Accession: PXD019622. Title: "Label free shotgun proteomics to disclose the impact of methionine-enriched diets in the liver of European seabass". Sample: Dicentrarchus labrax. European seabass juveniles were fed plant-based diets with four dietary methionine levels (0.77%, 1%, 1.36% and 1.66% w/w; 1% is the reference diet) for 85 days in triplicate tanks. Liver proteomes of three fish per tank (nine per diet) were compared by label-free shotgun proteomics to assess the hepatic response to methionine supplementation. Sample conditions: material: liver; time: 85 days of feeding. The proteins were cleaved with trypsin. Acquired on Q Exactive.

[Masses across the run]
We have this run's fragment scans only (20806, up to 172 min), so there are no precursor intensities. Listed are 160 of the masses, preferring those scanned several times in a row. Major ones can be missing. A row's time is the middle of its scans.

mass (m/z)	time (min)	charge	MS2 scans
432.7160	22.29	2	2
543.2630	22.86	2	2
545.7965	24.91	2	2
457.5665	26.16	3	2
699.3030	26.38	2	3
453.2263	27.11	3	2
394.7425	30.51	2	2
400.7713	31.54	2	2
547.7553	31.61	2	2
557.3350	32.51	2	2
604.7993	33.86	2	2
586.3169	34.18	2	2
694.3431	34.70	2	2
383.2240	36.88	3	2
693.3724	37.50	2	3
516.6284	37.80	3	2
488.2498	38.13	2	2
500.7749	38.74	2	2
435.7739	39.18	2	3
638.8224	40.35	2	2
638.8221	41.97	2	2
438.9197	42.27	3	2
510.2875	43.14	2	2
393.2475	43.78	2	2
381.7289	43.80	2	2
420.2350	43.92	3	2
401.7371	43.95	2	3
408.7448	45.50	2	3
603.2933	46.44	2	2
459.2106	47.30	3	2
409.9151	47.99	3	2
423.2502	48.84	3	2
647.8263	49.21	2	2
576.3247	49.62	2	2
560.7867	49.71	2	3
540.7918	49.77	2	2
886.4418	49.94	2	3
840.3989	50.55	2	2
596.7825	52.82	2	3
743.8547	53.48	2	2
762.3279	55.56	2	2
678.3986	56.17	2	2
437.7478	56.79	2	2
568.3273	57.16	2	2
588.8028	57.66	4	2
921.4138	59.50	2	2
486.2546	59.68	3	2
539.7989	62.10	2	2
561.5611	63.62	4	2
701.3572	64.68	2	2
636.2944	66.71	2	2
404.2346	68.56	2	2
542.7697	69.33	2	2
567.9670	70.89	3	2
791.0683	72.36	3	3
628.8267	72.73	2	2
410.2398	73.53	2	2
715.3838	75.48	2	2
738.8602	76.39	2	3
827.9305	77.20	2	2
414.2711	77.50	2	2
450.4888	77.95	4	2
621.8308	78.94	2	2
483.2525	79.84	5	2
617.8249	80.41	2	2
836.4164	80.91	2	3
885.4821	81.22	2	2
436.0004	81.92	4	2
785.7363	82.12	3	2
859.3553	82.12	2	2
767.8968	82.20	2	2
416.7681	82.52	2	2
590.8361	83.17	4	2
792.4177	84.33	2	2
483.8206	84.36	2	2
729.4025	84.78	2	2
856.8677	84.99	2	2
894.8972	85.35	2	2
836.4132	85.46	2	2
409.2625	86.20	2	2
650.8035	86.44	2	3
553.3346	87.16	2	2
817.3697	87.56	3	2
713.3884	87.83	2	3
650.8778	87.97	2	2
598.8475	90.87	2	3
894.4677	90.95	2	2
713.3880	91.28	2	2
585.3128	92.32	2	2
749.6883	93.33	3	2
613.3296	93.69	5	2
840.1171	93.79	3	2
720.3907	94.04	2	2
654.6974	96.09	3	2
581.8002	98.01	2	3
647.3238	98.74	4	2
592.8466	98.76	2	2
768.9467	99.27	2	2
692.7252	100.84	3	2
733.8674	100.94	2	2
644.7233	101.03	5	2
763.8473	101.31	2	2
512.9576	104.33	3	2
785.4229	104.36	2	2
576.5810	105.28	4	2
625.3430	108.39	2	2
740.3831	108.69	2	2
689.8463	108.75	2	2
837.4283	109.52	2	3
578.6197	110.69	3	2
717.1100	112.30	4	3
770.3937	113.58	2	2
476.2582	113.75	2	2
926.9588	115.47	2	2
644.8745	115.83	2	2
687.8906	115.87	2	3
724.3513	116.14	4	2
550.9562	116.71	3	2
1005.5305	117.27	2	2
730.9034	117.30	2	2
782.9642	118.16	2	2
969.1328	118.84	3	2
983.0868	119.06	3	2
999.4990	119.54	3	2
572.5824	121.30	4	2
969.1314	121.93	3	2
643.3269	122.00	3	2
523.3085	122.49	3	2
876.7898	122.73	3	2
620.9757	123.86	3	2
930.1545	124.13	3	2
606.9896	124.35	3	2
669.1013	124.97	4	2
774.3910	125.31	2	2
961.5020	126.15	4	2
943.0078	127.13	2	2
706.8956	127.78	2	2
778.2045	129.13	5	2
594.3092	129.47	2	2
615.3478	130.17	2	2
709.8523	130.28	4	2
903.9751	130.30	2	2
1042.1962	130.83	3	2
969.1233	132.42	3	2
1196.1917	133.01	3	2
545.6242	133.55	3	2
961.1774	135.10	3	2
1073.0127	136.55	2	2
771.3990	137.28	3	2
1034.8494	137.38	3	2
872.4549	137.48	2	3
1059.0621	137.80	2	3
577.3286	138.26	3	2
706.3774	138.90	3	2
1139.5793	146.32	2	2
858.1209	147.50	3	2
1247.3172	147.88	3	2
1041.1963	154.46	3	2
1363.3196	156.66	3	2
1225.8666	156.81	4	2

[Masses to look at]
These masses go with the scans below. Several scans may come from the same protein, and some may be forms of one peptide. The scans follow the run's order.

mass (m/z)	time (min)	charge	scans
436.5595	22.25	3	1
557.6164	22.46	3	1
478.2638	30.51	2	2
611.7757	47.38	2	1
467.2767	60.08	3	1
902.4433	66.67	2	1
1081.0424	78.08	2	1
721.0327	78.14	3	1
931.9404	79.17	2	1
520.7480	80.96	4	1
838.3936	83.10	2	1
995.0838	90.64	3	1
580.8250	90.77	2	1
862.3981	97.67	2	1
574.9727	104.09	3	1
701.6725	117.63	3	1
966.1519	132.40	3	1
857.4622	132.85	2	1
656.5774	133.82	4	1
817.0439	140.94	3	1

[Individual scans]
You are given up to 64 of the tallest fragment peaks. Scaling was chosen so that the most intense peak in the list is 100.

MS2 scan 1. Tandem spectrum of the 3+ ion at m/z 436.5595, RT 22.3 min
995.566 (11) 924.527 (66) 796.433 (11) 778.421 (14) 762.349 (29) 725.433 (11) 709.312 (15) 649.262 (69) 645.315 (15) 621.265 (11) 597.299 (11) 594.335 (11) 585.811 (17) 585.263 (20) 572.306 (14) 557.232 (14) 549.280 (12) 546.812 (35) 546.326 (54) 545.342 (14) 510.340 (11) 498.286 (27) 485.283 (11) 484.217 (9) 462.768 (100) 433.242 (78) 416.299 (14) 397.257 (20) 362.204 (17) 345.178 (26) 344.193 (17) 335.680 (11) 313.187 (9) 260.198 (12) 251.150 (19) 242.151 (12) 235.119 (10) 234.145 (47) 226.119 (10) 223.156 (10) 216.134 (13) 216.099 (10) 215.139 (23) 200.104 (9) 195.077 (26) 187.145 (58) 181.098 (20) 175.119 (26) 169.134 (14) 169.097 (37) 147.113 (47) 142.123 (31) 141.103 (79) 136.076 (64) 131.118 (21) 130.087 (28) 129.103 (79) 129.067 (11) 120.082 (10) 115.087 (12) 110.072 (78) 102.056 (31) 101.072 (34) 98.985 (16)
Fragment annotation: {"imm. Q": 101.072, "imm. E": 102.056, "y1-H2O": 129.103, "y1-NH3": 130.087, "y1": 147.113, "y2-H2O": 216.134, "y2": 234.145, "internal-LAQ": 313.187, "y3-H2O": 344.193, "y3-NH3": 345.178, "y3": 362.204, "y4": 433.242, "y5": 546.326, "y10-NH3²⁺": 572.306, "b5-CH4SO": 585.263, "a5": 621.265, "b5": 649.262, "b6": 762.349}
Proposed sequence: M[Oxidation]SREEILAQSK
Est. probability: 0.99
Protein: Myosin-9 (LOC127357124, A0A8C4IEF8)

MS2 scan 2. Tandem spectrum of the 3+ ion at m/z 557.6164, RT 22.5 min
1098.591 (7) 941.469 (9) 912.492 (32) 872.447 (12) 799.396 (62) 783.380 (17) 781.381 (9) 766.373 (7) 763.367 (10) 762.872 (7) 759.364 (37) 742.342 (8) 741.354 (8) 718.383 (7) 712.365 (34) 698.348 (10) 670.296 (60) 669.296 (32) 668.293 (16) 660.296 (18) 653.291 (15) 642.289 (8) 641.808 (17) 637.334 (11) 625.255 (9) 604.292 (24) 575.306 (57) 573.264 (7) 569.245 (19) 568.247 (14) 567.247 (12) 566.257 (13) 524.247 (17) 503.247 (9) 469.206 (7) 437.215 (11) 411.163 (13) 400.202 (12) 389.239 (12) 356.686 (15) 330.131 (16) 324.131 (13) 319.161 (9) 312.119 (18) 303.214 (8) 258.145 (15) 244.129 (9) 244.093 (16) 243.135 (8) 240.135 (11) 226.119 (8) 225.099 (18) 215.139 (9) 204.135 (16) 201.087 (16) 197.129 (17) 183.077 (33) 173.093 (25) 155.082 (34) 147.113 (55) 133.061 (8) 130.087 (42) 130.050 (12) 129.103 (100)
Fragment annotation: {"y1-H2O": 129.103, "y1-NH3": 130.087, "y1": 147.113, "internal-EL-CO": 215.139, "internal-SH": 225.099, "b2-H2O": 226.119, "internal-EL": 243.135, "internal-DQ": 244.093, "b2": 244.129, "y2-H2O": 258.145, "internal-HGE": 324.131, "y6²⁺": 356.686, "y3": 389.239, "y7²⁺": 400.202, "internal-SHGE": 411.163, "internal-HGEL": 437.215, "b4-NH3": 469.206, "b5": 573.264, "y5": 575.306, "b12²⁺": 641.808, "b6-H2O": 642.289, "b6": 660.296, "b13²⁺": 698.348, "y6": 712.365, "b7-H2O": 741.354, "b7-NH3": 742.342, "b7": 759.364, "b14²⁺": 762.872, "y14-NH3²⁺": 763.367, "y7-H2O": 781.381, "y7": 799.396, "b8": 872.447, "b9-H2O": 941.469, "y10": 1098.591}
Proposed sequence: KDQNSSVLSHGELEK
Est. probability: 0.99
Protein: Myosin-9 (LOC127357124, A0A8C4IEF8)

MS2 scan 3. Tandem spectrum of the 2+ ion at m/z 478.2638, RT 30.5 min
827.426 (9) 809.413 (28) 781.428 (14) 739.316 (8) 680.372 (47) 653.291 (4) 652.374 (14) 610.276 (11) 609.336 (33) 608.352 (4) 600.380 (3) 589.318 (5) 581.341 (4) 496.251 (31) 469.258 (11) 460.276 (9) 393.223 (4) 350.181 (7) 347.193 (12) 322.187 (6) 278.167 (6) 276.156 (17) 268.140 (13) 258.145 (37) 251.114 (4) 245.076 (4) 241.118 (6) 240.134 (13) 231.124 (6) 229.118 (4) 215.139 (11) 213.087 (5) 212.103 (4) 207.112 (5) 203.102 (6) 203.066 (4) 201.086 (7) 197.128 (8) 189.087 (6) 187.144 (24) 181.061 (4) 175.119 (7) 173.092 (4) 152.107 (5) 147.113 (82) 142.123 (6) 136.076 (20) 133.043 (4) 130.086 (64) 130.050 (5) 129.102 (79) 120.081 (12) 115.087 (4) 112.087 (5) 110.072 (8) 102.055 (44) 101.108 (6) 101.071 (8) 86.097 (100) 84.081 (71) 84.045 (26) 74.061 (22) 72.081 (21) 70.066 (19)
Fragment annotation: {"imm. V": 72.081, "a1": 84.045, "imm. K-NH3": 84.081, "imm. L/I": 86.097, "imm. Q": 101.071, "imm. K": 101.108, "imm. E": 102.055, "imm. R-NH3": 112.087, "y1-H2O": 129.102, "y1-NH3": 130.086, "y1": 147.113, "internal-AE-CO": 173.092, "internal-AE": 201.086, "internal-VE": 229.118, "b2-NH3": 251.114, "y2-H2O": 258.145, "b2": 268.140, "y2": 276.156, "y3": 347.193, "b3-NH3": 350.181, "y4": 460.276, "prec-H2O²⁺": 469.258, "b4": 496.251, "a5": 581.341, "y5": 589.318, "b5": 609.336, "a6": 652.374, "b6": 680.372, "b7": 809.413}
Proposed sequence: [Gln->pyro-Glu]-QRVELAEK
Est. probability: 0.99
Protein: Myosin-9 (LOC127357124, A0A8C4IEF8)

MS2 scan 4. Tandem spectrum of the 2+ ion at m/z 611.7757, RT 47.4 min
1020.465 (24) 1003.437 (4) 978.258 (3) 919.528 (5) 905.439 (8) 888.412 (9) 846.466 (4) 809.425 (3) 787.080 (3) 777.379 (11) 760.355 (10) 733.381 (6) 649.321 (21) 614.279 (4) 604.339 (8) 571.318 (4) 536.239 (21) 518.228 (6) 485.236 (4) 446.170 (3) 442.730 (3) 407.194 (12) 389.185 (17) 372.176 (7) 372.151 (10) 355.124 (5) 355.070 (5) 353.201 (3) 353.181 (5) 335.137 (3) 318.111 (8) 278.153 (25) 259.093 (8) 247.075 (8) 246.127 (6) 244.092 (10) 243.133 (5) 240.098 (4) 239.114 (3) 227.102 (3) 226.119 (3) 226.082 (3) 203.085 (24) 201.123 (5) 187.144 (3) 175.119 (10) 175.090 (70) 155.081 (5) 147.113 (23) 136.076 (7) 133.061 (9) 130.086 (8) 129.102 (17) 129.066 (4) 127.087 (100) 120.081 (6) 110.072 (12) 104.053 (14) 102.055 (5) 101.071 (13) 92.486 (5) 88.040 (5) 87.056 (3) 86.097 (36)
Fragment annotation: {"imm. L/I": 86.097, "imm. D": 88.040, "imm. Q": 101.071, "imm. E": 102.055, "imm. M": 104.053, "y1-H2O": 129.102, "y1-NH3": 130.086, "y1": 147.113, "a2": 175.090, "b2": 203.085, "internal-LE": 243.133, "internal-DQ": 244.092, "internal-MD": 247.075, "internal-EE": 259.093, "y2": 278.153, "b3": 318.111, "internal-DQQ": 372.151, "internal-LEE": 372.176, "y3-H2O": 389.185, "y3": 407.194, "b4": 446.170, "internal-DQQL": 485.236, "y4-H2O": 518.228, "y4": 536.239, "y5": 649.321, "y6-NH3": 760.355, "y6": 777.379, "y7-NH3": 888.412, "y7": 905.439, "y8-NH3": 1003.437, "y8": 1020.465}
Proposed sequence: AMDQQLEEMK
Est. probability: 0.99
Protein: Myosin-9 (LOC127357124, A0A8C4IEF8)

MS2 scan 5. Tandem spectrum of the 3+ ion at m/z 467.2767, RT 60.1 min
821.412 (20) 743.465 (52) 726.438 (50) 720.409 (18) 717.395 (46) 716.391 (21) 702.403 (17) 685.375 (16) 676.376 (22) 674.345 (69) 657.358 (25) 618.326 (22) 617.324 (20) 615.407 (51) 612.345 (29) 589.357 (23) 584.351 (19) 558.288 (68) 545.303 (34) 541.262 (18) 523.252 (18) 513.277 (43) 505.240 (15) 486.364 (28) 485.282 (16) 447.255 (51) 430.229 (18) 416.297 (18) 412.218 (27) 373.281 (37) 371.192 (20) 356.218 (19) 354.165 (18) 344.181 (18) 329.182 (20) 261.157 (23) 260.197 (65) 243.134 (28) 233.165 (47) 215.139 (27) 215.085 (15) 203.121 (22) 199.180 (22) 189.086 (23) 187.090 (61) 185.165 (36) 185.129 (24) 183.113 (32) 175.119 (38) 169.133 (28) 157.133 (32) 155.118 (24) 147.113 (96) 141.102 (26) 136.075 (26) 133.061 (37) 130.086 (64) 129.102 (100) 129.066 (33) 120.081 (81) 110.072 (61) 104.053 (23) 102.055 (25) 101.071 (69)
Fragment annotation: {"imm. Q": 101.071, "imm. E": 102.055, "y1-H2O": 129.102, "y1-NH3": 130.086, "y1": 147.113, "b2-NH3": 183.113, "y2": 260.197, "b3": 329.182, "internal-ELL": 356.218, "internal-QEL": 371.192, "y3": 373.281, "b4-H2O": 412.218, "b4": 430.229, "y4": 486.364, "b5-NH3": 541.262, "b5": 558.288, "y5": 615.407, "b6": 657.358, "y6-NH3": 726.438, "y6": 743.465}
Proposed sequence: KAETQVQELLLK
Est. probability: 0.99
Protein: Myosin-9 (LOC127357124, A0A8C4IEF8)

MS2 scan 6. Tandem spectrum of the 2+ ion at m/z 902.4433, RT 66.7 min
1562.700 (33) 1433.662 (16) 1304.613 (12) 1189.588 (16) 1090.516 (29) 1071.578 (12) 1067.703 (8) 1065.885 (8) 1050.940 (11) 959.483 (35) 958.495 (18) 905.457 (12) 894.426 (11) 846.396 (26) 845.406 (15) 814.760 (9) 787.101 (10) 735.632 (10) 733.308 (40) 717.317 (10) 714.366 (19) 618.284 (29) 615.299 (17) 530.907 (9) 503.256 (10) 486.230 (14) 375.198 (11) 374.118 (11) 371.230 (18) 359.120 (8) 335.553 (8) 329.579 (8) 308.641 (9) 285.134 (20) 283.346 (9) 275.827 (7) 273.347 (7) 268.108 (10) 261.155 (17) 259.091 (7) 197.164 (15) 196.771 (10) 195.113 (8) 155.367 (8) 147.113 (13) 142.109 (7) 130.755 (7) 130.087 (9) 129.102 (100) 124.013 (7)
Fragment annotation: {"y1-H2O": 129.102, "y1-NH3": 130.087, "y1": 147.113, "internal-EE": 259.091, "y2": 261.155, "internal-DDQ": 359.120, "b3": 371.230, "internal-EED": 374.118, "y3": 375.198, "y4-NH3": 486.230, "y4": 503.256, "b5": 615.299, "y5": 618.284, "b6": 714.366, "y6": 733.308, "b7": 845.406, "y7": 846.396, "b8": 958.495, "y8": 959.483, "b9": 1071.578, "y9": 1090.516, "y10": 1189.588, "y11": 1304.613, "y12": 1433.662, "y13": 1562.700}
Proposed sequence: KIEEDVMLLDDQNNK
Est. probability: 0.99
Protein: Myosin-9 (LOC127357124, A0A8C4IEF8)

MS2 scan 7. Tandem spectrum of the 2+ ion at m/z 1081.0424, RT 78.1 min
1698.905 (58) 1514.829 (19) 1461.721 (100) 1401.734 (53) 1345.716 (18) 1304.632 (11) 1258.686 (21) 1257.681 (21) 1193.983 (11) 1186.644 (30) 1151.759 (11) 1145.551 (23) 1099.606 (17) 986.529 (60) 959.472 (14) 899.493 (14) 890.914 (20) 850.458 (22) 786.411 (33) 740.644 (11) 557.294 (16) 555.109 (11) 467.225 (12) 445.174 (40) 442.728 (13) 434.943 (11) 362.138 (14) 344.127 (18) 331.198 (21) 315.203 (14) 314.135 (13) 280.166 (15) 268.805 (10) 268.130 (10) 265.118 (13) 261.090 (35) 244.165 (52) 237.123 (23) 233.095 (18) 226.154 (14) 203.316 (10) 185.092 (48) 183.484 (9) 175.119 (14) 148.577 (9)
Fragment annotation: {"internal-PS": 185.092, "y2-H2O": 226.154, "a2": 233.095, "y2": 244.165, "b2": 261.090, "y3": 315.203, "b3-H2O": 344.127, "b3": 362.138, "b4-H2O": 445.174, "y7": 786.411, "y8": 899.493, "y9": 986.529, "y10": 1099.606, "y11": 1186.644, "y12": 1257.681, "y12 iso1": 1258.686, "y14": 1401.734, "y15": 1514.829, "y17": 1698.905}
Proposed sequence: METTPSLGSASISISQQQAPK
Est. probability: 0.99
Protein: LIM domain containing preferred translocation partner in lipoma (lpp, A0A8C4HKB3)

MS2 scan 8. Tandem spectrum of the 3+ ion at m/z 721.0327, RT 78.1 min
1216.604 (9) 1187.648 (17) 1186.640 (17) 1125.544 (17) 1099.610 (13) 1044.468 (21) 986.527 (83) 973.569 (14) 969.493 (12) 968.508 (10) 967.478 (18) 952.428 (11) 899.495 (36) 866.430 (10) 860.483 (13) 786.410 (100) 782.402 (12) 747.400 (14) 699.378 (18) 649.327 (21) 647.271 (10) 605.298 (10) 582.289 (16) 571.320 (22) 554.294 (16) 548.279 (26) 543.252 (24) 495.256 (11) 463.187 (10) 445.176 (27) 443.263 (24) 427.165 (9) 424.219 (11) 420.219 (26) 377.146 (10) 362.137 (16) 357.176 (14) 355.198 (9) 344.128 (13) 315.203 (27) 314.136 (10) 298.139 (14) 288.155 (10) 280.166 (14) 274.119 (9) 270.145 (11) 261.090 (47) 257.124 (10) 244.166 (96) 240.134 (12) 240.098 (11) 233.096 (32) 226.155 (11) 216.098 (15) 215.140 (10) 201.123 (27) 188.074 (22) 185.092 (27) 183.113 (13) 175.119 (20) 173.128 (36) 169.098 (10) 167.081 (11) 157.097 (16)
The same neutral mass as scan 7, in a different charge state and at about the same time. Shared peaks include that scan's b3, y2, y3, y7, y8, y9, y10 and y11.
Fragment annotation: {"internal-PS-CO": 157.097, "internal-PS-H2O": 167.081, "internal-AP": 169.098, "internal-SL-CO": 173.128, "internal-SL-H2O": 183.113, "internal-PS": 185.092, "internal-SL": 201.123, "internal-SQ": 216.098, "y2-H2O": 226.155, "a2": 233.096, "y2": 244.166, "internal-QQ": 257.124, "b2": 261.090, "internal-SIS-H2O": 270.145, "internal-SIS": 288.155, "y3": 315.203, "b3-H2O": 344.128, "internal-PSLG": 355.198, "b3": 362.137, "y4": 443.263, "b4-H2O": 445.176, "b4": 463.187, "y5-NH3": 554.294, "y5": 571.320, "b6": 647.271, "y6": 699.378, "y7": 786.410, "y8": 899.495, "y9-H2O": 968.508, "y9-NH3": 969.493, "y9": 986.527, "b11-H2O": 1044.468, "y10": 1099.610, "y11": 1186.640, "y11 iso1": 1187.648}
Proposed sequence: METTPSLGSASISISQQQAPK
Est. probability: 0.99
Protein: LIM domain containing preferred translocation partner in lipoma (lpp, A0A8C4HKB3)

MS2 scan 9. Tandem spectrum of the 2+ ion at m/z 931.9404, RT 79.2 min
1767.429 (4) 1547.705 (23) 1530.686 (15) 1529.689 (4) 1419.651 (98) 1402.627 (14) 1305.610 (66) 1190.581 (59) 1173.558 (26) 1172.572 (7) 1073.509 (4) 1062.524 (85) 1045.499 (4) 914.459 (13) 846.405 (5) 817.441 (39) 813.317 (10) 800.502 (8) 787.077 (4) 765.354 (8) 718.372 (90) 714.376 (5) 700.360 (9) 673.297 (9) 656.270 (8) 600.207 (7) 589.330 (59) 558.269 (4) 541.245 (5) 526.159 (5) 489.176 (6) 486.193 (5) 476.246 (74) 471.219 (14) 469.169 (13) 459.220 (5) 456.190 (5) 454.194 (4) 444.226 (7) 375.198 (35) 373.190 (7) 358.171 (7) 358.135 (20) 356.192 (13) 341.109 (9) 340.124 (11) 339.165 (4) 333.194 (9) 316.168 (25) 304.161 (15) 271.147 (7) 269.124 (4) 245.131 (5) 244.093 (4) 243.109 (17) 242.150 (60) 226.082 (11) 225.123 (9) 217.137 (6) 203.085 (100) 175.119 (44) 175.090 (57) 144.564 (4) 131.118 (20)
Fragment annotation: {"a2": 175.090, "y1": 175.119, "b2": 203.085, "internal-ML-CO": 217.137, "internal-LQ": 242.150, "internal-QN": 243.109, "internal-DQ": 244.093, "internal-ML": 245.131, "y2": 304.161, "b3": 316.168, "internal-LQN": 356.192, "internal-QND": 358.135, "y3-NH3": 358.171, "internal-MLQ": 373.190, "y3": 375.198, "b4": 444.226, "y4-NH3": 459.220, "internal-LQND": 471.219, "y4": 476.246, "internal-QNDQ": 486.193, "internal-NDQM": 489.176, "b5-NH3": 541.245, "b5": 558.269, "y5": 589.330, "b6-NH3": 656.270, "b6": 673.297, "y6-H2O": 700.360, "y6": 718.372, "y13-H2O²⁺": 765.354, "y7": 817.441, "y8-NH3": 914.459, "y9-NH3": 1045.499, "y9": 1062.524, "y10-H2O": 1172.572, "y10-NH3": 1173.558, "y10": 1190.581, "y11": 1305.610, "y12-NH3": 1402.627, "y12": 1419.651, "y13-H2O": 1529.689, "y13-NH3": 1530.686, "y13": 1547.705}
Proposed sequence: AMLQNDQMNVELTAER
Est. probability: 0.99
Protein: Myosin-9 (LOC127357124, A0A8C4IEF8)

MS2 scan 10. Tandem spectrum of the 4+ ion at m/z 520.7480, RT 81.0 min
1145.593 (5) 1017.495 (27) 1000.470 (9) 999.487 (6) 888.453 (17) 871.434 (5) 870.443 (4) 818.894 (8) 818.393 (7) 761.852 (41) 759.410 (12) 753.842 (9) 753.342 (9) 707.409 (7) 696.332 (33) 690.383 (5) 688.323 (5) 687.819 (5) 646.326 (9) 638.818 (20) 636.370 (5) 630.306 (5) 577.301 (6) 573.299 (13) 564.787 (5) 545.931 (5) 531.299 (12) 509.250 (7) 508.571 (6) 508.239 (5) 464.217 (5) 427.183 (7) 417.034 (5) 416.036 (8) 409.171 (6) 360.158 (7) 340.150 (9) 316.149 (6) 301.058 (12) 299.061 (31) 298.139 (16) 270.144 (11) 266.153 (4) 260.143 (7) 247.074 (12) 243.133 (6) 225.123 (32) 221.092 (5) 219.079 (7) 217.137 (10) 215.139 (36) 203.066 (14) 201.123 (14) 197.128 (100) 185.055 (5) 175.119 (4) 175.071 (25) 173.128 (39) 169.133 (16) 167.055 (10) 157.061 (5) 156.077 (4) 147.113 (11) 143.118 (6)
Fragment annotation: {"y1": 147.113, "internal-SL-CO": 173.128, "internal-DS-CO": 175.071, "internal-DS-H2O": 185.055, "internal-SL": 201.123, "internal-DS": 203.066, "a2": 215.139, "internal-MD-CO": 219.079, "b2-H2O": 225.123, "b2": 243.133, "internal-MD": 247.074, "internal-MK": 260.143, "y4²⁺": 266.153, "internal-LDS-H2O": 298.139, "internal-LDS": 316.149, "b3-H2O": 340.150, "internal-LMD": 360.158, "b4-H2O": 427.183, "y12³⁺": 508.239, "y12³⁺ iso1": 508.571, "y8²⁺": 509.250, "y4": 531.299, "y13³⁺": 545.931, "y9-NH3²⁺": 564.787, "y9²⁺": 573.299, "y10-NH3²⁺": 630.306, "y10²⁺": 638.818, "y5": 646.326, "y11-NH3²⁺": 687.819, "y11-NH3²⁺ iso1": 688.323, "y11²⁺": 696.332, "y12-NH3²⁺": 753.342, "y12-NH3²⁺ iso1": 753.842, "y6": 759.410, "y12²⁺": 761.852, "y13²⁺": 818.393, "y13²⁺ iso1": 818.894, "y7-H2O": 870.443, "y7": 888.453, "y8-H2O": 999.487, "y8-NH3": 1000.470, "y8": 1017.495, "y9": 1145.593}
Proposed sequence: ELDSLMDMKEELDRNNK
Est. probability: 0.99
Protein: Myosin-9 (LOC127357124, A0A8C4IEF8)

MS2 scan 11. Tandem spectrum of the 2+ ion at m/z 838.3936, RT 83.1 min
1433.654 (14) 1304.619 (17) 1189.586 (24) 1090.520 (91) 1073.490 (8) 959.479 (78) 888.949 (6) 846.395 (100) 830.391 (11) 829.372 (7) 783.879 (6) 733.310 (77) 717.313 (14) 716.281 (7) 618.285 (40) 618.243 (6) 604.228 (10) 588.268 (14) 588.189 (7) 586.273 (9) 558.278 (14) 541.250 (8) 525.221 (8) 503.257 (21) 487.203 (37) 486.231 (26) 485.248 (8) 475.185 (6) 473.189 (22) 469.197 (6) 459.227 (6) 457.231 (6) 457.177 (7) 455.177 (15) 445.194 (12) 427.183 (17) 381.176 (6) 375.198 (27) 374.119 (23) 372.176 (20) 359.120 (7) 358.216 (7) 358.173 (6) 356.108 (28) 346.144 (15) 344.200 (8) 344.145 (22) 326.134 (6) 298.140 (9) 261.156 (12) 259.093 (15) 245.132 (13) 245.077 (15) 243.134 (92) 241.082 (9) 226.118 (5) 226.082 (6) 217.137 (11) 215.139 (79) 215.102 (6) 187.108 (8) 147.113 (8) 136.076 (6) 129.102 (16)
Against scan 6, this peptide measures about 128.10 Da lighter. Shared peaks include that scan's y5, y6, y7, y8, y9, y10, y11 and y12. Moved by the same mass: that scan's b3 to 243.134 (b2 here), b5 to 487.203 (b4 here), b6 to 586.273 (b5 here), b7 to 717.313 (b6 here), b8 to 830.391 (b7 here).
Fragment annotation: {"y1-H2O": 129.102, "y1": 147.113, "internal-DV-CO": 187.108, "internal-DV": 215.102, "a2": 215.139, "internal-ML-CO": 217.137, "internal-EE-H2O": 241.082, "b2": 243.134, "internal-ED": 245.077, "internal-ML": 245.132, "internal-EE": 259.093, "y2": 261.156, "internal-EDV-H2O": 326.134, "internal-EDV": 344.145, "internal-VML": 344.200, "internal-DVM": 346.144, "internal-EED-H2O": 356.108, "y3-NH3": 358.173, "internal-MLL": 358.216, "internal-DDQ": 359.120, "b3": 372.176, "internal-EED": 374.119, "y3": 375.198, "internal-LLDD": 457.231, "internal-DVML": 459.227, "b4-H2O": 469.197, "internal-EEDV": 473.189, "internal-EDVM": 475.185, "y4-H2O": 485.248, "y4-NH3": 486.231, "b4": 487.203, "y4": 503.257, "a5": 558.278, "b5": 586.273, "y5": 618.285, "y6-NH3": 716.281, "b6": 717.313, "y6": 733.310, "y7-NH3": 829.372, "b7": 830.391, "y7": 846.395, "y8": 959.479, "y9-NH3": 1073.490, "y9": 1090.520, "y10": 1189.586, "y11": 1304.619, "y12": 1433.654}
Proposed sequence: IEEDVMLLDDQNNK
Est. probability: 0.99
Protein: Myosin-9 (LOC127357124, A0A8C4IEF8)

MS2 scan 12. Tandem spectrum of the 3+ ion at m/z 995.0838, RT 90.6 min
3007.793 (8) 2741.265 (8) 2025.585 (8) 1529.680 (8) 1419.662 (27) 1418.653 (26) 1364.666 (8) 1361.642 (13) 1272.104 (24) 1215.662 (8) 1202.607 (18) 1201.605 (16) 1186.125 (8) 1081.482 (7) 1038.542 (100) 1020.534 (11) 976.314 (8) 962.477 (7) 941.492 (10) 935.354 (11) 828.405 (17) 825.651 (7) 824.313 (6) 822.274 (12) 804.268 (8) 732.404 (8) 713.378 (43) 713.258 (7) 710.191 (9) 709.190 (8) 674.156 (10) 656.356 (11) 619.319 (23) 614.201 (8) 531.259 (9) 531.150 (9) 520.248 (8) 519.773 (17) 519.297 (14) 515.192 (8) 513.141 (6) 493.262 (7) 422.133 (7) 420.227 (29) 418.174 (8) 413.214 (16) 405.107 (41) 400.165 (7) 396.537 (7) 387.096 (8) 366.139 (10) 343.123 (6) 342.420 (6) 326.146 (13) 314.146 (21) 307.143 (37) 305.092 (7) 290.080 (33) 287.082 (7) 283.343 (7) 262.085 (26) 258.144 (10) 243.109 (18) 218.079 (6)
Fragment annotation: {"internal-NQ": 243.109, "internal-GSL": 258.144, "a2": 262.085, "internal-C[Carbamidomethyl]GS-H2O": 287.082, "b2": 290.080, "internal-C[Carbamidomethyl]GS": 305.092, "y2": 307.143, "b3-H2O": 387.096, "b3": 405.107, "internal-C[Carbamidomethyl]GSL": 418.174, "y3": 420.227, "y4": 519.297, "y9²⁺": 519.773, "internal-PLDGH": 520.248, "internal-PLDGHV": 619.319, "y5": 656.356, "b6": 709.190, "y6": 713.378, "b7-H2O": 804.268, "b7": 822.274, "y7": 828.405, "b8": 935.354, "y8": 941.492, "y9-H2O": 1020.534, "y9": 1038.542, "y19²⁺": 1081.482, "y10": 1201.605, "y10 iso1": 1202.607, "y11": 1361.642, "y12": 1418.653, "y12 iso1": 1419.662, "y13-NH3": 1529.680}
Proposed sequence: C[Carbamidomethyl]EDC[Carbamidomethyl]GSLLSEGDNQGC[Carbamidomethyl]YPLDGHVLC[Carbamidomethyl]K
Est. probability: 0.99
Protein: LIM domain containing preferred translocation partner in lipoma (lpp, A0A8C4HKB3)

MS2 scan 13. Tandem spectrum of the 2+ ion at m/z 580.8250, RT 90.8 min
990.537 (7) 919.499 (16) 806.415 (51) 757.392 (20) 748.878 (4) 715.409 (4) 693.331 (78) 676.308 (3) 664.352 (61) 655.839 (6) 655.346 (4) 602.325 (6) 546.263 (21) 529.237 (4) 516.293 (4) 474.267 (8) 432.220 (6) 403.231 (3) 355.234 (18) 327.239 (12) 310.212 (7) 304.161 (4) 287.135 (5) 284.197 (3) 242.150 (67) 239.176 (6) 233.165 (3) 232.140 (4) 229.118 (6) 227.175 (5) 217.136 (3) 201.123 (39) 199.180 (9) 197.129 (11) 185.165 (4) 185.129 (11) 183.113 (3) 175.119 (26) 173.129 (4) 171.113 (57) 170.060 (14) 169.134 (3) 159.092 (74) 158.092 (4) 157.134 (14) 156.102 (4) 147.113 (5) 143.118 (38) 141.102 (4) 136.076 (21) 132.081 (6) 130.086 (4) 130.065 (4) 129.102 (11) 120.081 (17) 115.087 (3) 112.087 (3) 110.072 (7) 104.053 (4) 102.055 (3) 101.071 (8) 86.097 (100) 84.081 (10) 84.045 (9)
Fragment annotation: {"imm. E-H2O": 84.045, "imm. L/I": 86.097, "imm. Q": 101.071, "imm. E": 102.055, "imm. R-NH3": 112.087, "imm. F": 120.081, "a2": 143.118, "internal-LA-CO": 157.134, "y1-NH3": 158.092, "b2": 171.113, "y1": 175.119, "internal-LA": 185.129, "internal-LI-CO": 199.180, "internal-LI": 227.175, "b3": 242.150, "y2-NH3": 287.135, "y2": 304.161, "a4": 327.239, "b4": 355.234, "y3": 432.220, "y4-NH3": 529.237, "y4": 546.263, "y5-NH3": 676.308, "y5": 693.331, "y6": 806.415, "y7": 919.499, "y8": 990.537}
Proposed sequence: GLALIFNQER
Est. probability: 0.99
Protein: Caspase-6 (LOC127355418, A0A8C4EN58)
Likely also present: DIWPTREEIQAVER, charge 3, m/z 581.30; its peaks: b2 229.118, y3 403.231, y4 474.267, y5 602.325, y6 715.409

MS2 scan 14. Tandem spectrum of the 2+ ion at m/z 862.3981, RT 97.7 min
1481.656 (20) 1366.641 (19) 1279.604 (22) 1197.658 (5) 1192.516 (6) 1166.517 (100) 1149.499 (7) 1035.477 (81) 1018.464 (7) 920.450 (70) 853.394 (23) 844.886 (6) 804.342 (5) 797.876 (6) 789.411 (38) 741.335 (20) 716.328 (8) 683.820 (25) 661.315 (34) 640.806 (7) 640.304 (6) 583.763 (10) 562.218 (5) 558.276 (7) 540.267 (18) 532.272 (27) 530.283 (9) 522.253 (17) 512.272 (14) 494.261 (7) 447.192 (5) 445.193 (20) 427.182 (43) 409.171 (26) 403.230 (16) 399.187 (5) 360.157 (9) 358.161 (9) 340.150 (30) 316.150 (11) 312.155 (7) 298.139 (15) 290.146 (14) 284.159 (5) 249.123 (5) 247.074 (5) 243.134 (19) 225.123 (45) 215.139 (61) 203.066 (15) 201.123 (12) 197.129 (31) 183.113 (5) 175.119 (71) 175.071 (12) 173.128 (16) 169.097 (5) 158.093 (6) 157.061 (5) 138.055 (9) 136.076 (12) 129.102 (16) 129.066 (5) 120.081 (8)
Compared with scan 10, the neutral mass is about 356.18 Da lighter. Recurring here: scan 10's b2. Moved by the same mass: scan 10's y4 to 175.119 (y1 here), y5 to 290.146 (y2 here), y6 to 403.230 (y3 here), y7 to 532.272 (y4 here), y8 to 661.315 (y5 here).
Fragment annotation: {"y1-NH3": 158.093, "internal-SL-CO": 173.128, "internal-DS-CO": 175.071, "y1": 175.119, "internal-SL-H2O": 183.113, "internal-SL": 201.123, "internal-DS": 203.066, "a2": 215.139, "b2-H2O": 225.123, "b2": 243.134, "internal-MD": 247.074, "y2": 290.146, "internal-LDS-H2O": 298.139, "internal-LDS": 316.150, "b3-H2O": 340.150, "b3": 358.161, "internal-LMD": 360.157, "y3": 403.230, "b4-H2O": 427.182, "b4": 445.193, "internal-DSLM": 447.192, "a5": 530.283, "y4": 532.272, "b5-H2O": 540.267, "b5": 558.276, "y9²⁺": 583.763, "y10²⁺": 640.304, "y10²⁺ iso1": 640.806, "y5": 661.315, "y11²⁺": 683.820, "y12²⁺": 741.335, "y6": 789.411, "y13²⁺": 797.876, "b7": 804.342, "prec-H2O²⁺": 853.394, "y7": 920.450, "y8": 1035.477, "y9-NH3": 1149.499, "y9": 1166.517, "b10": 1192.516, "y10": 1279.604, "y11": 1366.641, "y12": 1481.656}
Proposed sequence: ELDSLMDMKEELDR
Est. probability: 0.99
Protein: Myosin-9 (LOC127357124, A0A8C4IEF8)

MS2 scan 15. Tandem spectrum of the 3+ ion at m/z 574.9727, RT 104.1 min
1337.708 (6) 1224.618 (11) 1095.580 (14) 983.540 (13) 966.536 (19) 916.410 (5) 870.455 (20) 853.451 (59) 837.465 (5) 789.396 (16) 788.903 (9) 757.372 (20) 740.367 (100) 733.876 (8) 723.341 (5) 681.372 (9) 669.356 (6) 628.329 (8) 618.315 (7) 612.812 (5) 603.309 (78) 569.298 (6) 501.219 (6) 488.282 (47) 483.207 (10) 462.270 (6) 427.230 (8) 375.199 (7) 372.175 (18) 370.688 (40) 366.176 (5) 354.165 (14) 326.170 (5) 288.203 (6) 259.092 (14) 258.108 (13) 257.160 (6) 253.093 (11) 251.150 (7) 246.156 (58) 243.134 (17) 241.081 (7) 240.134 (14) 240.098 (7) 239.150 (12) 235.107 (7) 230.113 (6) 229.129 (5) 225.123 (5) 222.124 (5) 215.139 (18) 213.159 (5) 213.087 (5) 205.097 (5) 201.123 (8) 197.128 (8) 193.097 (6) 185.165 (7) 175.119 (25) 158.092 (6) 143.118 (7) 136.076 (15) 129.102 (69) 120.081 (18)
Fragment annotation: {"b2-H2O²⁺": 120.081, "y1-NH3": 158.092, "y1": 175.119, "internal-EL-CO": 215.139, "internal-EL-H2O": 225.123, "y2-NH3": 229.129, "internal-QE-CO": 230.113, "b2-H2O": 239.150, "internal-QE-H2O": 240.098, "b2-NH3": 240.134, "internal-EE-H2O": 241.081, "internal-EL": 243.134, "y2": 246.156, "internal-LH": 251.150, "internal-HD": 253.093, "b2": 257.160, "internal-QE": 258.108, "internal-EE": 259.092, "internal-ELE-H2O": 354.165, "internal-LHD": 366.176, "y6²⁺": 370.688, "internal-ELE": 372.175, "y3": 375.199, "y7²⁺": 427.230, "y4": 488.282, "internal-ELEE": 501.219, "prec-NH3³⁺": 569.298, "y5": 603.309, "y10²⁺": 612.812, "b10²⁺": 618.315, "b5": 628.329, "y11²⁺": 669.356, "y6-NH3": 723.341, "y12²⁺": 733.876, "y6": 740.367, "b6": 757.372, "y13-H2O²⁺": 788.903, "y13-NH3²⁺": 789.396, "y7": 853.451, "b7": 870.455, "y8": 966.536, "b8": 983.540, "y9": 1095.580, "y10": 1224.618, "y11": 1337.708}
Proposed sequence: KQELEEILHDLEAR
Est. probability: 0.99
Protein: Myosin-9 (LOC127357124, A0A8C4IEF8)

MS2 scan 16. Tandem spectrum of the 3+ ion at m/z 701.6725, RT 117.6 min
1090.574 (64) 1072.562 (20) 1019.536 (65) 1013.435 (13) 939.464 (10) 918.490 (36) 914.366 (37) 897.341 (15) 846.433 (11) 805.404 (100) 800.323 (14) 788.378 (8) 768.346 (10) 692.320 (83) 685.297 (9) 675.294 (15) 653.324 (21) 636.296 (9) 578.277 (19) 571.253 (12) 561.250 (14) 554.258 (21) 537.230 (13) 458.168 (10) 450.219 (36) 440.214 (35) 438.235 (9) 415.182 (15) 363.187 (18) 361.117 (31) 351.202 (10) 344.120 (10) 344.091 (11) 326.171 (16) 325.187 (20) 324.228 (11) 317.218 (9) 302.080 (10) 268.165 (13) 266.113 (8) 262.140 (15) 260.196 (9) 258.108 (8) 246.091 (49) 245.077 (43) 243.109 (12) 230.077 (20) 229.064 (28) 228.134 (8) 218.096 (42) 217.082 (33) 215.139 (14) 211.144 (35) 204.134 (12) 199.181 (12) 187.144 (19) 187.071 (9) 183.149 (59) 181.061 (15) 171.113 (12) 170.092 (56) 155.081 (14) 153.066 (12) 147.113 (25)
Fragment annotation: {"y1": 147.113, "internal-VA": 171.113, "internal-PL-CO": 183.149, "internal-TL-CO": 187.144, "internal-PL": 211.144, "internal-TL": 215.139, "internal-TD": 217.082, "a2": 218.096, "internal-LN": 228.134, "b2-NH3": 229.064, "internal-ND": 230.077, "internal-NQ": 243.109, "b2": 246.091, "y2": 262.140, "internal-PLN": 325.187, "internal-DPL": 326.171, "b3-NH3": 344.091, "internal-NDN": 344.120, "b3": 361.117, "y3": 363.187, "internal-DPLN": 440.214, "y4": 450.219, "b4": 458.168, "internal-PLNDN": 554.258, "y5-NH3": 561.250, "b5": 571.253, "y5": 578.277, "internal-PLNDNV": 653.324, "y6-NH3": 675.294, "b6": 685.297, "y6": 692.320, "y7-NH3": 788.378, "b7": 800.323, "y7": 805.404, "b8-NH3": 897.341, "b8": 914.366, "y8": 918.490, "b9": 1013.435, "y9": 1019.536, "y10-H2O": 1072.562, "y10": 1090.574}
Proposed sequence: NMDPLNDNVATLLNQSTDK
Est. probability: 0.99
Protein: Myosin-9 (LOC127357124, A0A8C4IEF8)

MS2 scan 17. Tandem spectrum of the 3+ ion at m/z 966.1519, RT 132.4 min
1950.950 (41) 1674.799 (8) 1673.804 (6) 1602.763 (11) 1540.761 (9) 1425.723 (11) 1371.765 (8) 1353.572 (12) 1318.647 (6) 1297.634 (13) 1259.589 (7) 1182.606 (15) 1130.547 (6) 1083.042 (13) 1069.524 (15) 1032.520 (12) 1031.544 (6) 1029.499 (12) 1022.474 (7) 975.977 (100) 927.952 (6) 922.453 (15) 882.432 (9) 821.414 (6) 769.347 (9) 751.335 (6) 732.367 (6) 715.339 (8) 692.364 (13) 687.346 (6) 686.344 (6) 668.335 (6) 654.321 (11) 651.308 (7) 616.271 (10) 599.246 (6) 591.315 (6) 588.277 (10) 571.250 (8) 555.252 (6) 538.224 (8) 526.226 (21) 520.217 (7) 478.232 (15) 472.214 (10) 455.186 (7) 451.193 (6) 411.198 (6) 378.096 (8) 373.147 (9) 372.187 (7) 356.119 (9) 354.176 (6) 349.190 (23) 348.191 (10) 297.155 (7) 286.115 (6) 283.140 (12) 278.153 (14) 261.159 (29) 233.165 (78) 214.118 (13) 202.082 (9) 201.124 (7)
Fragment annotation: {"internal-LS": 201.124, "internal-SN": 202.082, "internal-NV": 214.118, "a2": 233.165, "b2": 261.159, "y2": 278.153, "internal-PGQ": 283.140, "internal-NGN": 286.115, "b3": 348.191, "y3": 349.190, "internal-QDK": 372.187, "internal-SNGN": 373.147, "internal-PGQQ": 411.198, "y4": 478.232, "internal-PGQQD": 526.226, "y5": 591.315, "b6-NH3": 616.271, "internal-PGQQDK": 654.321, "y6": 692.364, "b7-NH3": 715.339, "b7": 732.367, "y7": 821.414, "y8": 922.453, "y17²⁺": 975.977, "y18²⁺": 1032.520, "y9": 1069.524, "y19²⁺": 1083.042, "y10": 1182.606, "y11": 1297.634, "y24²⁺": 1318.647, "y12": 1425.723, "y13": 1540.761, "y17": 1950.950}
Proposed sequence: FLSNGNVTIPGQQDKDLFTETLEAMK
Est. probability: 0.99
Protein: Myosin-9 (LOC127357124, A0A8C4IEF8)

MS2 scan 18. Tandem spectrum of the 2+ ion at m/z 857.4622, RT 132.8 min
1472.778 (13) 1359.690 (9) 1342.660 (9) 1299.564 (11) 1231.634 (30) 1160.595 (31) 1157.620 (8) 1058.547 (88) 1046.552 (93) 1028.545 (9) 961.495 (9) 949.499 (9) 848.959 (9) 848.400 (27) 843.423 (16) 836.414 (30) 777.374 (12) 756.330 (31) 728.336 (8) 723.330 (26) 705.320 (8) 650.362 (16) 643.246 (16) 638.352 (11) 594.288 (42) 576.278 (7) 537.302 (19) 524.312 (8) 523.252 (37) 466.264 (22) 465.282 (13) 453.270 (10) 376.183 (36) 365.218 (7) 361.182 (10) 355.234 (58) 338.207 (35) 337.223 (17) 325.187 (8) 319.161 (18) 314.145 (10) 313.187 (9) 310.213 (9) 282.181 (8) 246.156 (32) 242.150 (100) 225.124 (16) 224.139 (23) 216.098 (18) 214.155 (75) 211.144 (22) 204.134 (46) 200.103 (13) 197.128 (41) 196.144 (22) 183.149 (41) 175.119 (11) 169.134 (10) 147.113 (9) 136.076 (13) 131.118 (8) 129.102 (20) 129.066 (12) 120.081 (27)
Fragment annotation: {"imm. F": 120.081, "y1-H2O": 129.102, "y1": 147.113, "internal-PI-CO": 183.149, "internal-QA": 200.103, "y2": 204.134, "internal-PI": 211.144, "a2": 214.155, "b2-H2O": 224.139, "b2-NH3": 225.124, "b2": 242.150, "internal-LQA": 313.187, "internal-QAN": 314.145, "y3": 319.161, "internal-NPI": 325.187, "b3-H2O": 337.223, "b3-NH3": 338.207, "b3": 355.234, "y4": 376.183, "internal-PILE": 453.270, "b4-H2O": 465.282, "b4-NH3": 466.264, "y5": 523.252, "internal-PILEA": 524.312, "b5-NH3": 537.302, "y6": 594.288, "b6-H2O": 650.362, "y7-H2O": 705.320, "y7": 723.330, "y8": 836.414, "y9": 949.499, "y10-H2O": 1028.545, "y10": 1046.552, "y11": 1160.595, "y12": 1231.634, "y13-NH3": 1342.660, "y13": 1359.690, "y14": 1472.778}
Proposed sequence: QLLQANPILEAFGN[Deamidated]GK
Est. probability: 0.99
Protein: Myosin-9 (LOC127357124, A0A8C4IEF8)

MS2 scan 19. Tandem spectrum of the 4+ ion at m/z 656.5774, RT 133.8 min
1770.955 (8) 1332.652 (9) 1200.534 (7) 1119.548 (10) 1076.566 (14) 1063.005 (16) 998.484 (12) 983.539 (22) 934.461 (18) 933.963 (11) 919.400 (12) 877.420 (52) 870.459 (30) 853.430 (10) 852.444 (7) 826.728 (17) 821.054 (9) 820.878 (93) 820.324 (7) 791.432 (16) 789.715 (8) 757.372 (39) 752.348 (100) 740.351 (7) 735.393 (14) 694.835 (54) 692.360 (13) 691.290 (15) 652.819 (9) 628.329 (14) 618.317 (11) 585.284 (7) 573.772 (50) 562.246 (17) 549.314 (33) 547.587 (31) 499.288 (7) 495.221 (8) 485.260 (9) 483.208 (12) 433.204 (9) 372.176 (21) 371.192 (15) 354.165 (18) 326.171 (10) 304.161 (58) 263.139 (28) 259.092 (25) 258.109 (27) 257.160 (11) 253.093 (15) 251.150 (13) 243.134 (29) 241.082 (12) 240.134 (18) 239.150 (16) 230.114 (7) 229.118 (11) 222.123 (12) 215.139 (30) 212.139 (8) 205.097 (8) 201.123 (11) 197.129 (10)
Compared with scan 15, the neutral mass is about 900.38 Da heavier. The peaks in common include that scan's b2, b5, b6, b7, b8 and b10²⁺. Moved by the same mass, divided by the ion's charge: that scan's y6²⁺ to 820.878 (y13²⁺ here), y7²⁺ to 877.420 (y14²⁺ here), y10²⁺ to 1063.005 (y17²⁺ here), y11²⁺ to 1119.548 (y18²⁺ here).
Fragment annotation: {"internal-DL-CO": 201.123, "internal-EL-CO": 215.139, "internal-DL": 229.118, "internal-QE-CO": 230.114, "b2-H2O": 239.150, "b2-NH3": 240.134, "internal-EE-H2O": 241.082, "internal-EL": 243.134, "internal-LH": 251.150, "internal-HD": 253.093, "b2": 257.160, "internal-QE": 258.109, "internal-EE": 259.092, "y2": 304.161, "internal-ELE-H2O": 354.165, "internal-QEL": 371.192, "internal-ELE": 372.176, "y3": 433.204, "internal-LEEI": 485.260, "internal-HDLE": 495.221, "b4": 499.288, "y13³⁺": 547.587, "y4": 562.246, "y9²⁺": 573.772, "y14³⁺": 585.284, "b10²⁺": 618.317, "b5": 628.329, "y5": 691.290, "y11²⁺": 694.835, "b6-NH3": 740.351, "y12²⁺": 752.348, "b6": 757.372, "y19³⁺": 789.715, "y6": 820.324, "y13²⁺": 820.878, "b7-H2O": 852.444, "b7-NH3": 853.430, "b7": 870.459, "y14²⁺": 877.420, "y7": 919.400, "y15²⁺": 933.963, "y15²⁺ iso1": 934.461, "b8": 983.539, "y16²⁺": 998.484, "y17²⁺": 1063.005, "y18²⁺": 1119.548}
Proposed sequence: KQELEEILHDLEARVEEEEER
Est. probability: 0.99
Protein: Myosin-9 (LOC127357124, A0A8C4IEF8)

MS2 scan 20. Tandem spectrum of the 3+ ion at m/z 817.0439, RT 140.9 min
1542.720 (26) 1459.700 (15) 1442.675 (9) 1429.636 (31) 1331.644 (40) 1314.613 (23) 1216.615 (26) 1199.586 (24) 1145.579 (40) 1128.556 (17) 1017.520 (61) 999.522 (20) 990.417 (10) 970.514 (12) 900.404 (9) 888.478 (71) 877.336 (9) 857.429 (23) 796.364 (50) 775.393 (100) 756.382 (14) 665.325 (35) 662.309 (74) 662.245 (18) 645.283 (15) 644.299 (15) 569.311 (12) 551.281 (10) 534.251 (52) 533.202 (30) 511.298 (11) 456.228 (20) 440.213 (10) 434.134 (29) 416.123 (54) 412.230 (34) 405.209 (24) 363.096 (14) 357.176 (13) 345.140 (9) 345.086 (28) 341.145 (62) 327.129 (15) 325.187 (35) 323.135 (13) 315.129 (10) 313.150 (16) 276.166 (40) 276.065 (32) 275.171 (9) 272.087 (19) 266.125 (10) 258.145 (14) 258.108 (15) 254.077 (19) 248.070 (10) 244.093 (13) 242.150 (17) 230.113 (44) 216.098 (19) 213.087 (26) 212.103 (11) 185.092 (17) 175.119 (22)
Fragment annotation: {"y1": 175.119, "internal-SQ": 216.098, "internal-QE-CO": 230.113, "internal-QL": 242.150, "internal-QD": 244.093, "a2": 248.070, "internal-QE": 258.108, "internal-SAV": 258.145, "b2": 276.065, "y2": 276.166, "internal-QDA": 315.129, "internal-ESQ-H2O": 327.129, "b3-H2O": 345.086, "internal-ESQ": 345.140, "internal-LQD": 357.176, "b3": 363.096, "y3": 405.209, "b4-H2O": 416.123, "b4": 434.134, "b5": 533.202, "y4": 534.251, "y5-H2O": 644.299, "y5-NH3": 645.283, "b6": 662.245, "y5": 662.309, "y6": 775.393, "b8": 877.336, "y7": 888.478, "b9": 990.417, "y8": 1017.520, "y9-NH3": 1128.556, "y9": 1145.579, "y10-NH3": 1199.586, "y10": 1216.615, "y11-NH3": 1314.613, "y11": 1331.644, "y12-NH3": 1442.675, "y12": 1459.700}
Proposed sequence: DC[Carbamidomethyl]SAVESQLQDAQELLQEETR
Est. probability: 0.99
Protein: Myosin-9 (LOC127357124, A0A8C4IEF8)

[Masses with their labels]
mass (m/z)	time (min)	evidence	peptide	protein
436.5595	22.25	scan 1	M[Oxidation]SREEILAQSK	Myosin-9 (A0A8C4IEF8)
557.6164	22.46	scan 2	KDQNSSVLSHGELEK	Myosin-9 (A0A8C4IEF8)
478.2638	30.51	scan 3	[Gln->pyro-Glu]-QRVELAEK	Myosin-9 (A0A8C4IEF8)
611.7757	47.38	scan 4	AMDQQLEEMK	Myosin-9 (A0A8C4IEF8)
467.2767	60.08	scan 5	KAETQVQELLLK	Myosin-9 (A0A8C4IEF8)
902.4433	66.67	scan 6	KIEEDVMLLDDQNNK	Myosin-9 (A0A8C4IEF8)
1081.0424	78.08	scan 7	METTPSLGSASISISQQQAPK	lpp
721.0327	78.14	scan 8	METTPSLGSASISISQQQAPK	lpp
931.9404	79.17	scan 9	AMLQNDQMNVELTAER	Myosin-9 (A0A8C4IEF8)
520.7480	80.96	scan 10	ELDSLMDMKEELDRNNK	Myosin-9 (A0A8C4IEF8)
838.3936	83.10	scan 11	IEEDVMLLDDQNNK	Myosin-9 (A0A8C4IEF8)
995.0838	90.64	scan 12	C[Carbamidomethyl]EDC[Carbamidomethyl]GSLLSEGDNQGC[Carbamidomethyl]YPLDGHVLC[Carbamidomethyl]K	lpp
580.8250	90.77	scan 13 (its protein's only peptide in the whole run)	GLALIFNQER	Caspase-6 (A0A8C4EN58) (rests on one peptide)
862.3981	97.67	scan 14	ELDSLMDMKEELDR	Myosin-9 (A0A8C4IEF8)
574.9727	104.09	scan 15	KQELEEILHDLEAR	Myosin-9 (A0A8C4IEF8)
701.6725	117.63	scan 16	NMDPLNDNVATLLNQSTDK	Myosin-9 (A0A8C4IEF8)
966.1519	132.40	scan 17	FLSNGNVTIPGQQDKDLFTETLEAMK	Myosin-9 (A0A8C4IEF8)
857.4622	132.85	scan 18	QLLQANPILEAFGN[Deamidated]GK	Myosin-9 (A0A8C4IEF8)
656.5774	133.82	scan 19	KQELEEILHDLEARVEEEEER	Myosin-9 (A0A8C4IEF8)
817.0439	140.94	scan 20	DC[Carbamidomethyl]SAVESQLQDAQELLQEETR	Myosin-9 (A0A8C4IEF8)

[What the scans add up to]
- Scans 1, 2, 3, 4, 5, 6, 9, 10, 11, 14, 15, 16, 17, 18, 19 and 20: 16 peptides of Myosin-9 (LOC127357124, A0A8C4IEF8). These scans cover residues 200-230, 307-332, 593-611, 913-933, 978-992, 1252-1263, 1270-1277, 1305-1325, 1487-1503, 1532-1541, 1662-1672 and 1758-1773 of its 1960 residues.
- Scans 7, 8 and 12: 2 peptides of LIM domain containing preferred translocation partner in lipoma (lpp, A0A8C4HKB3). These scans cover residues 18-38 and 525-550 of its 568 residues.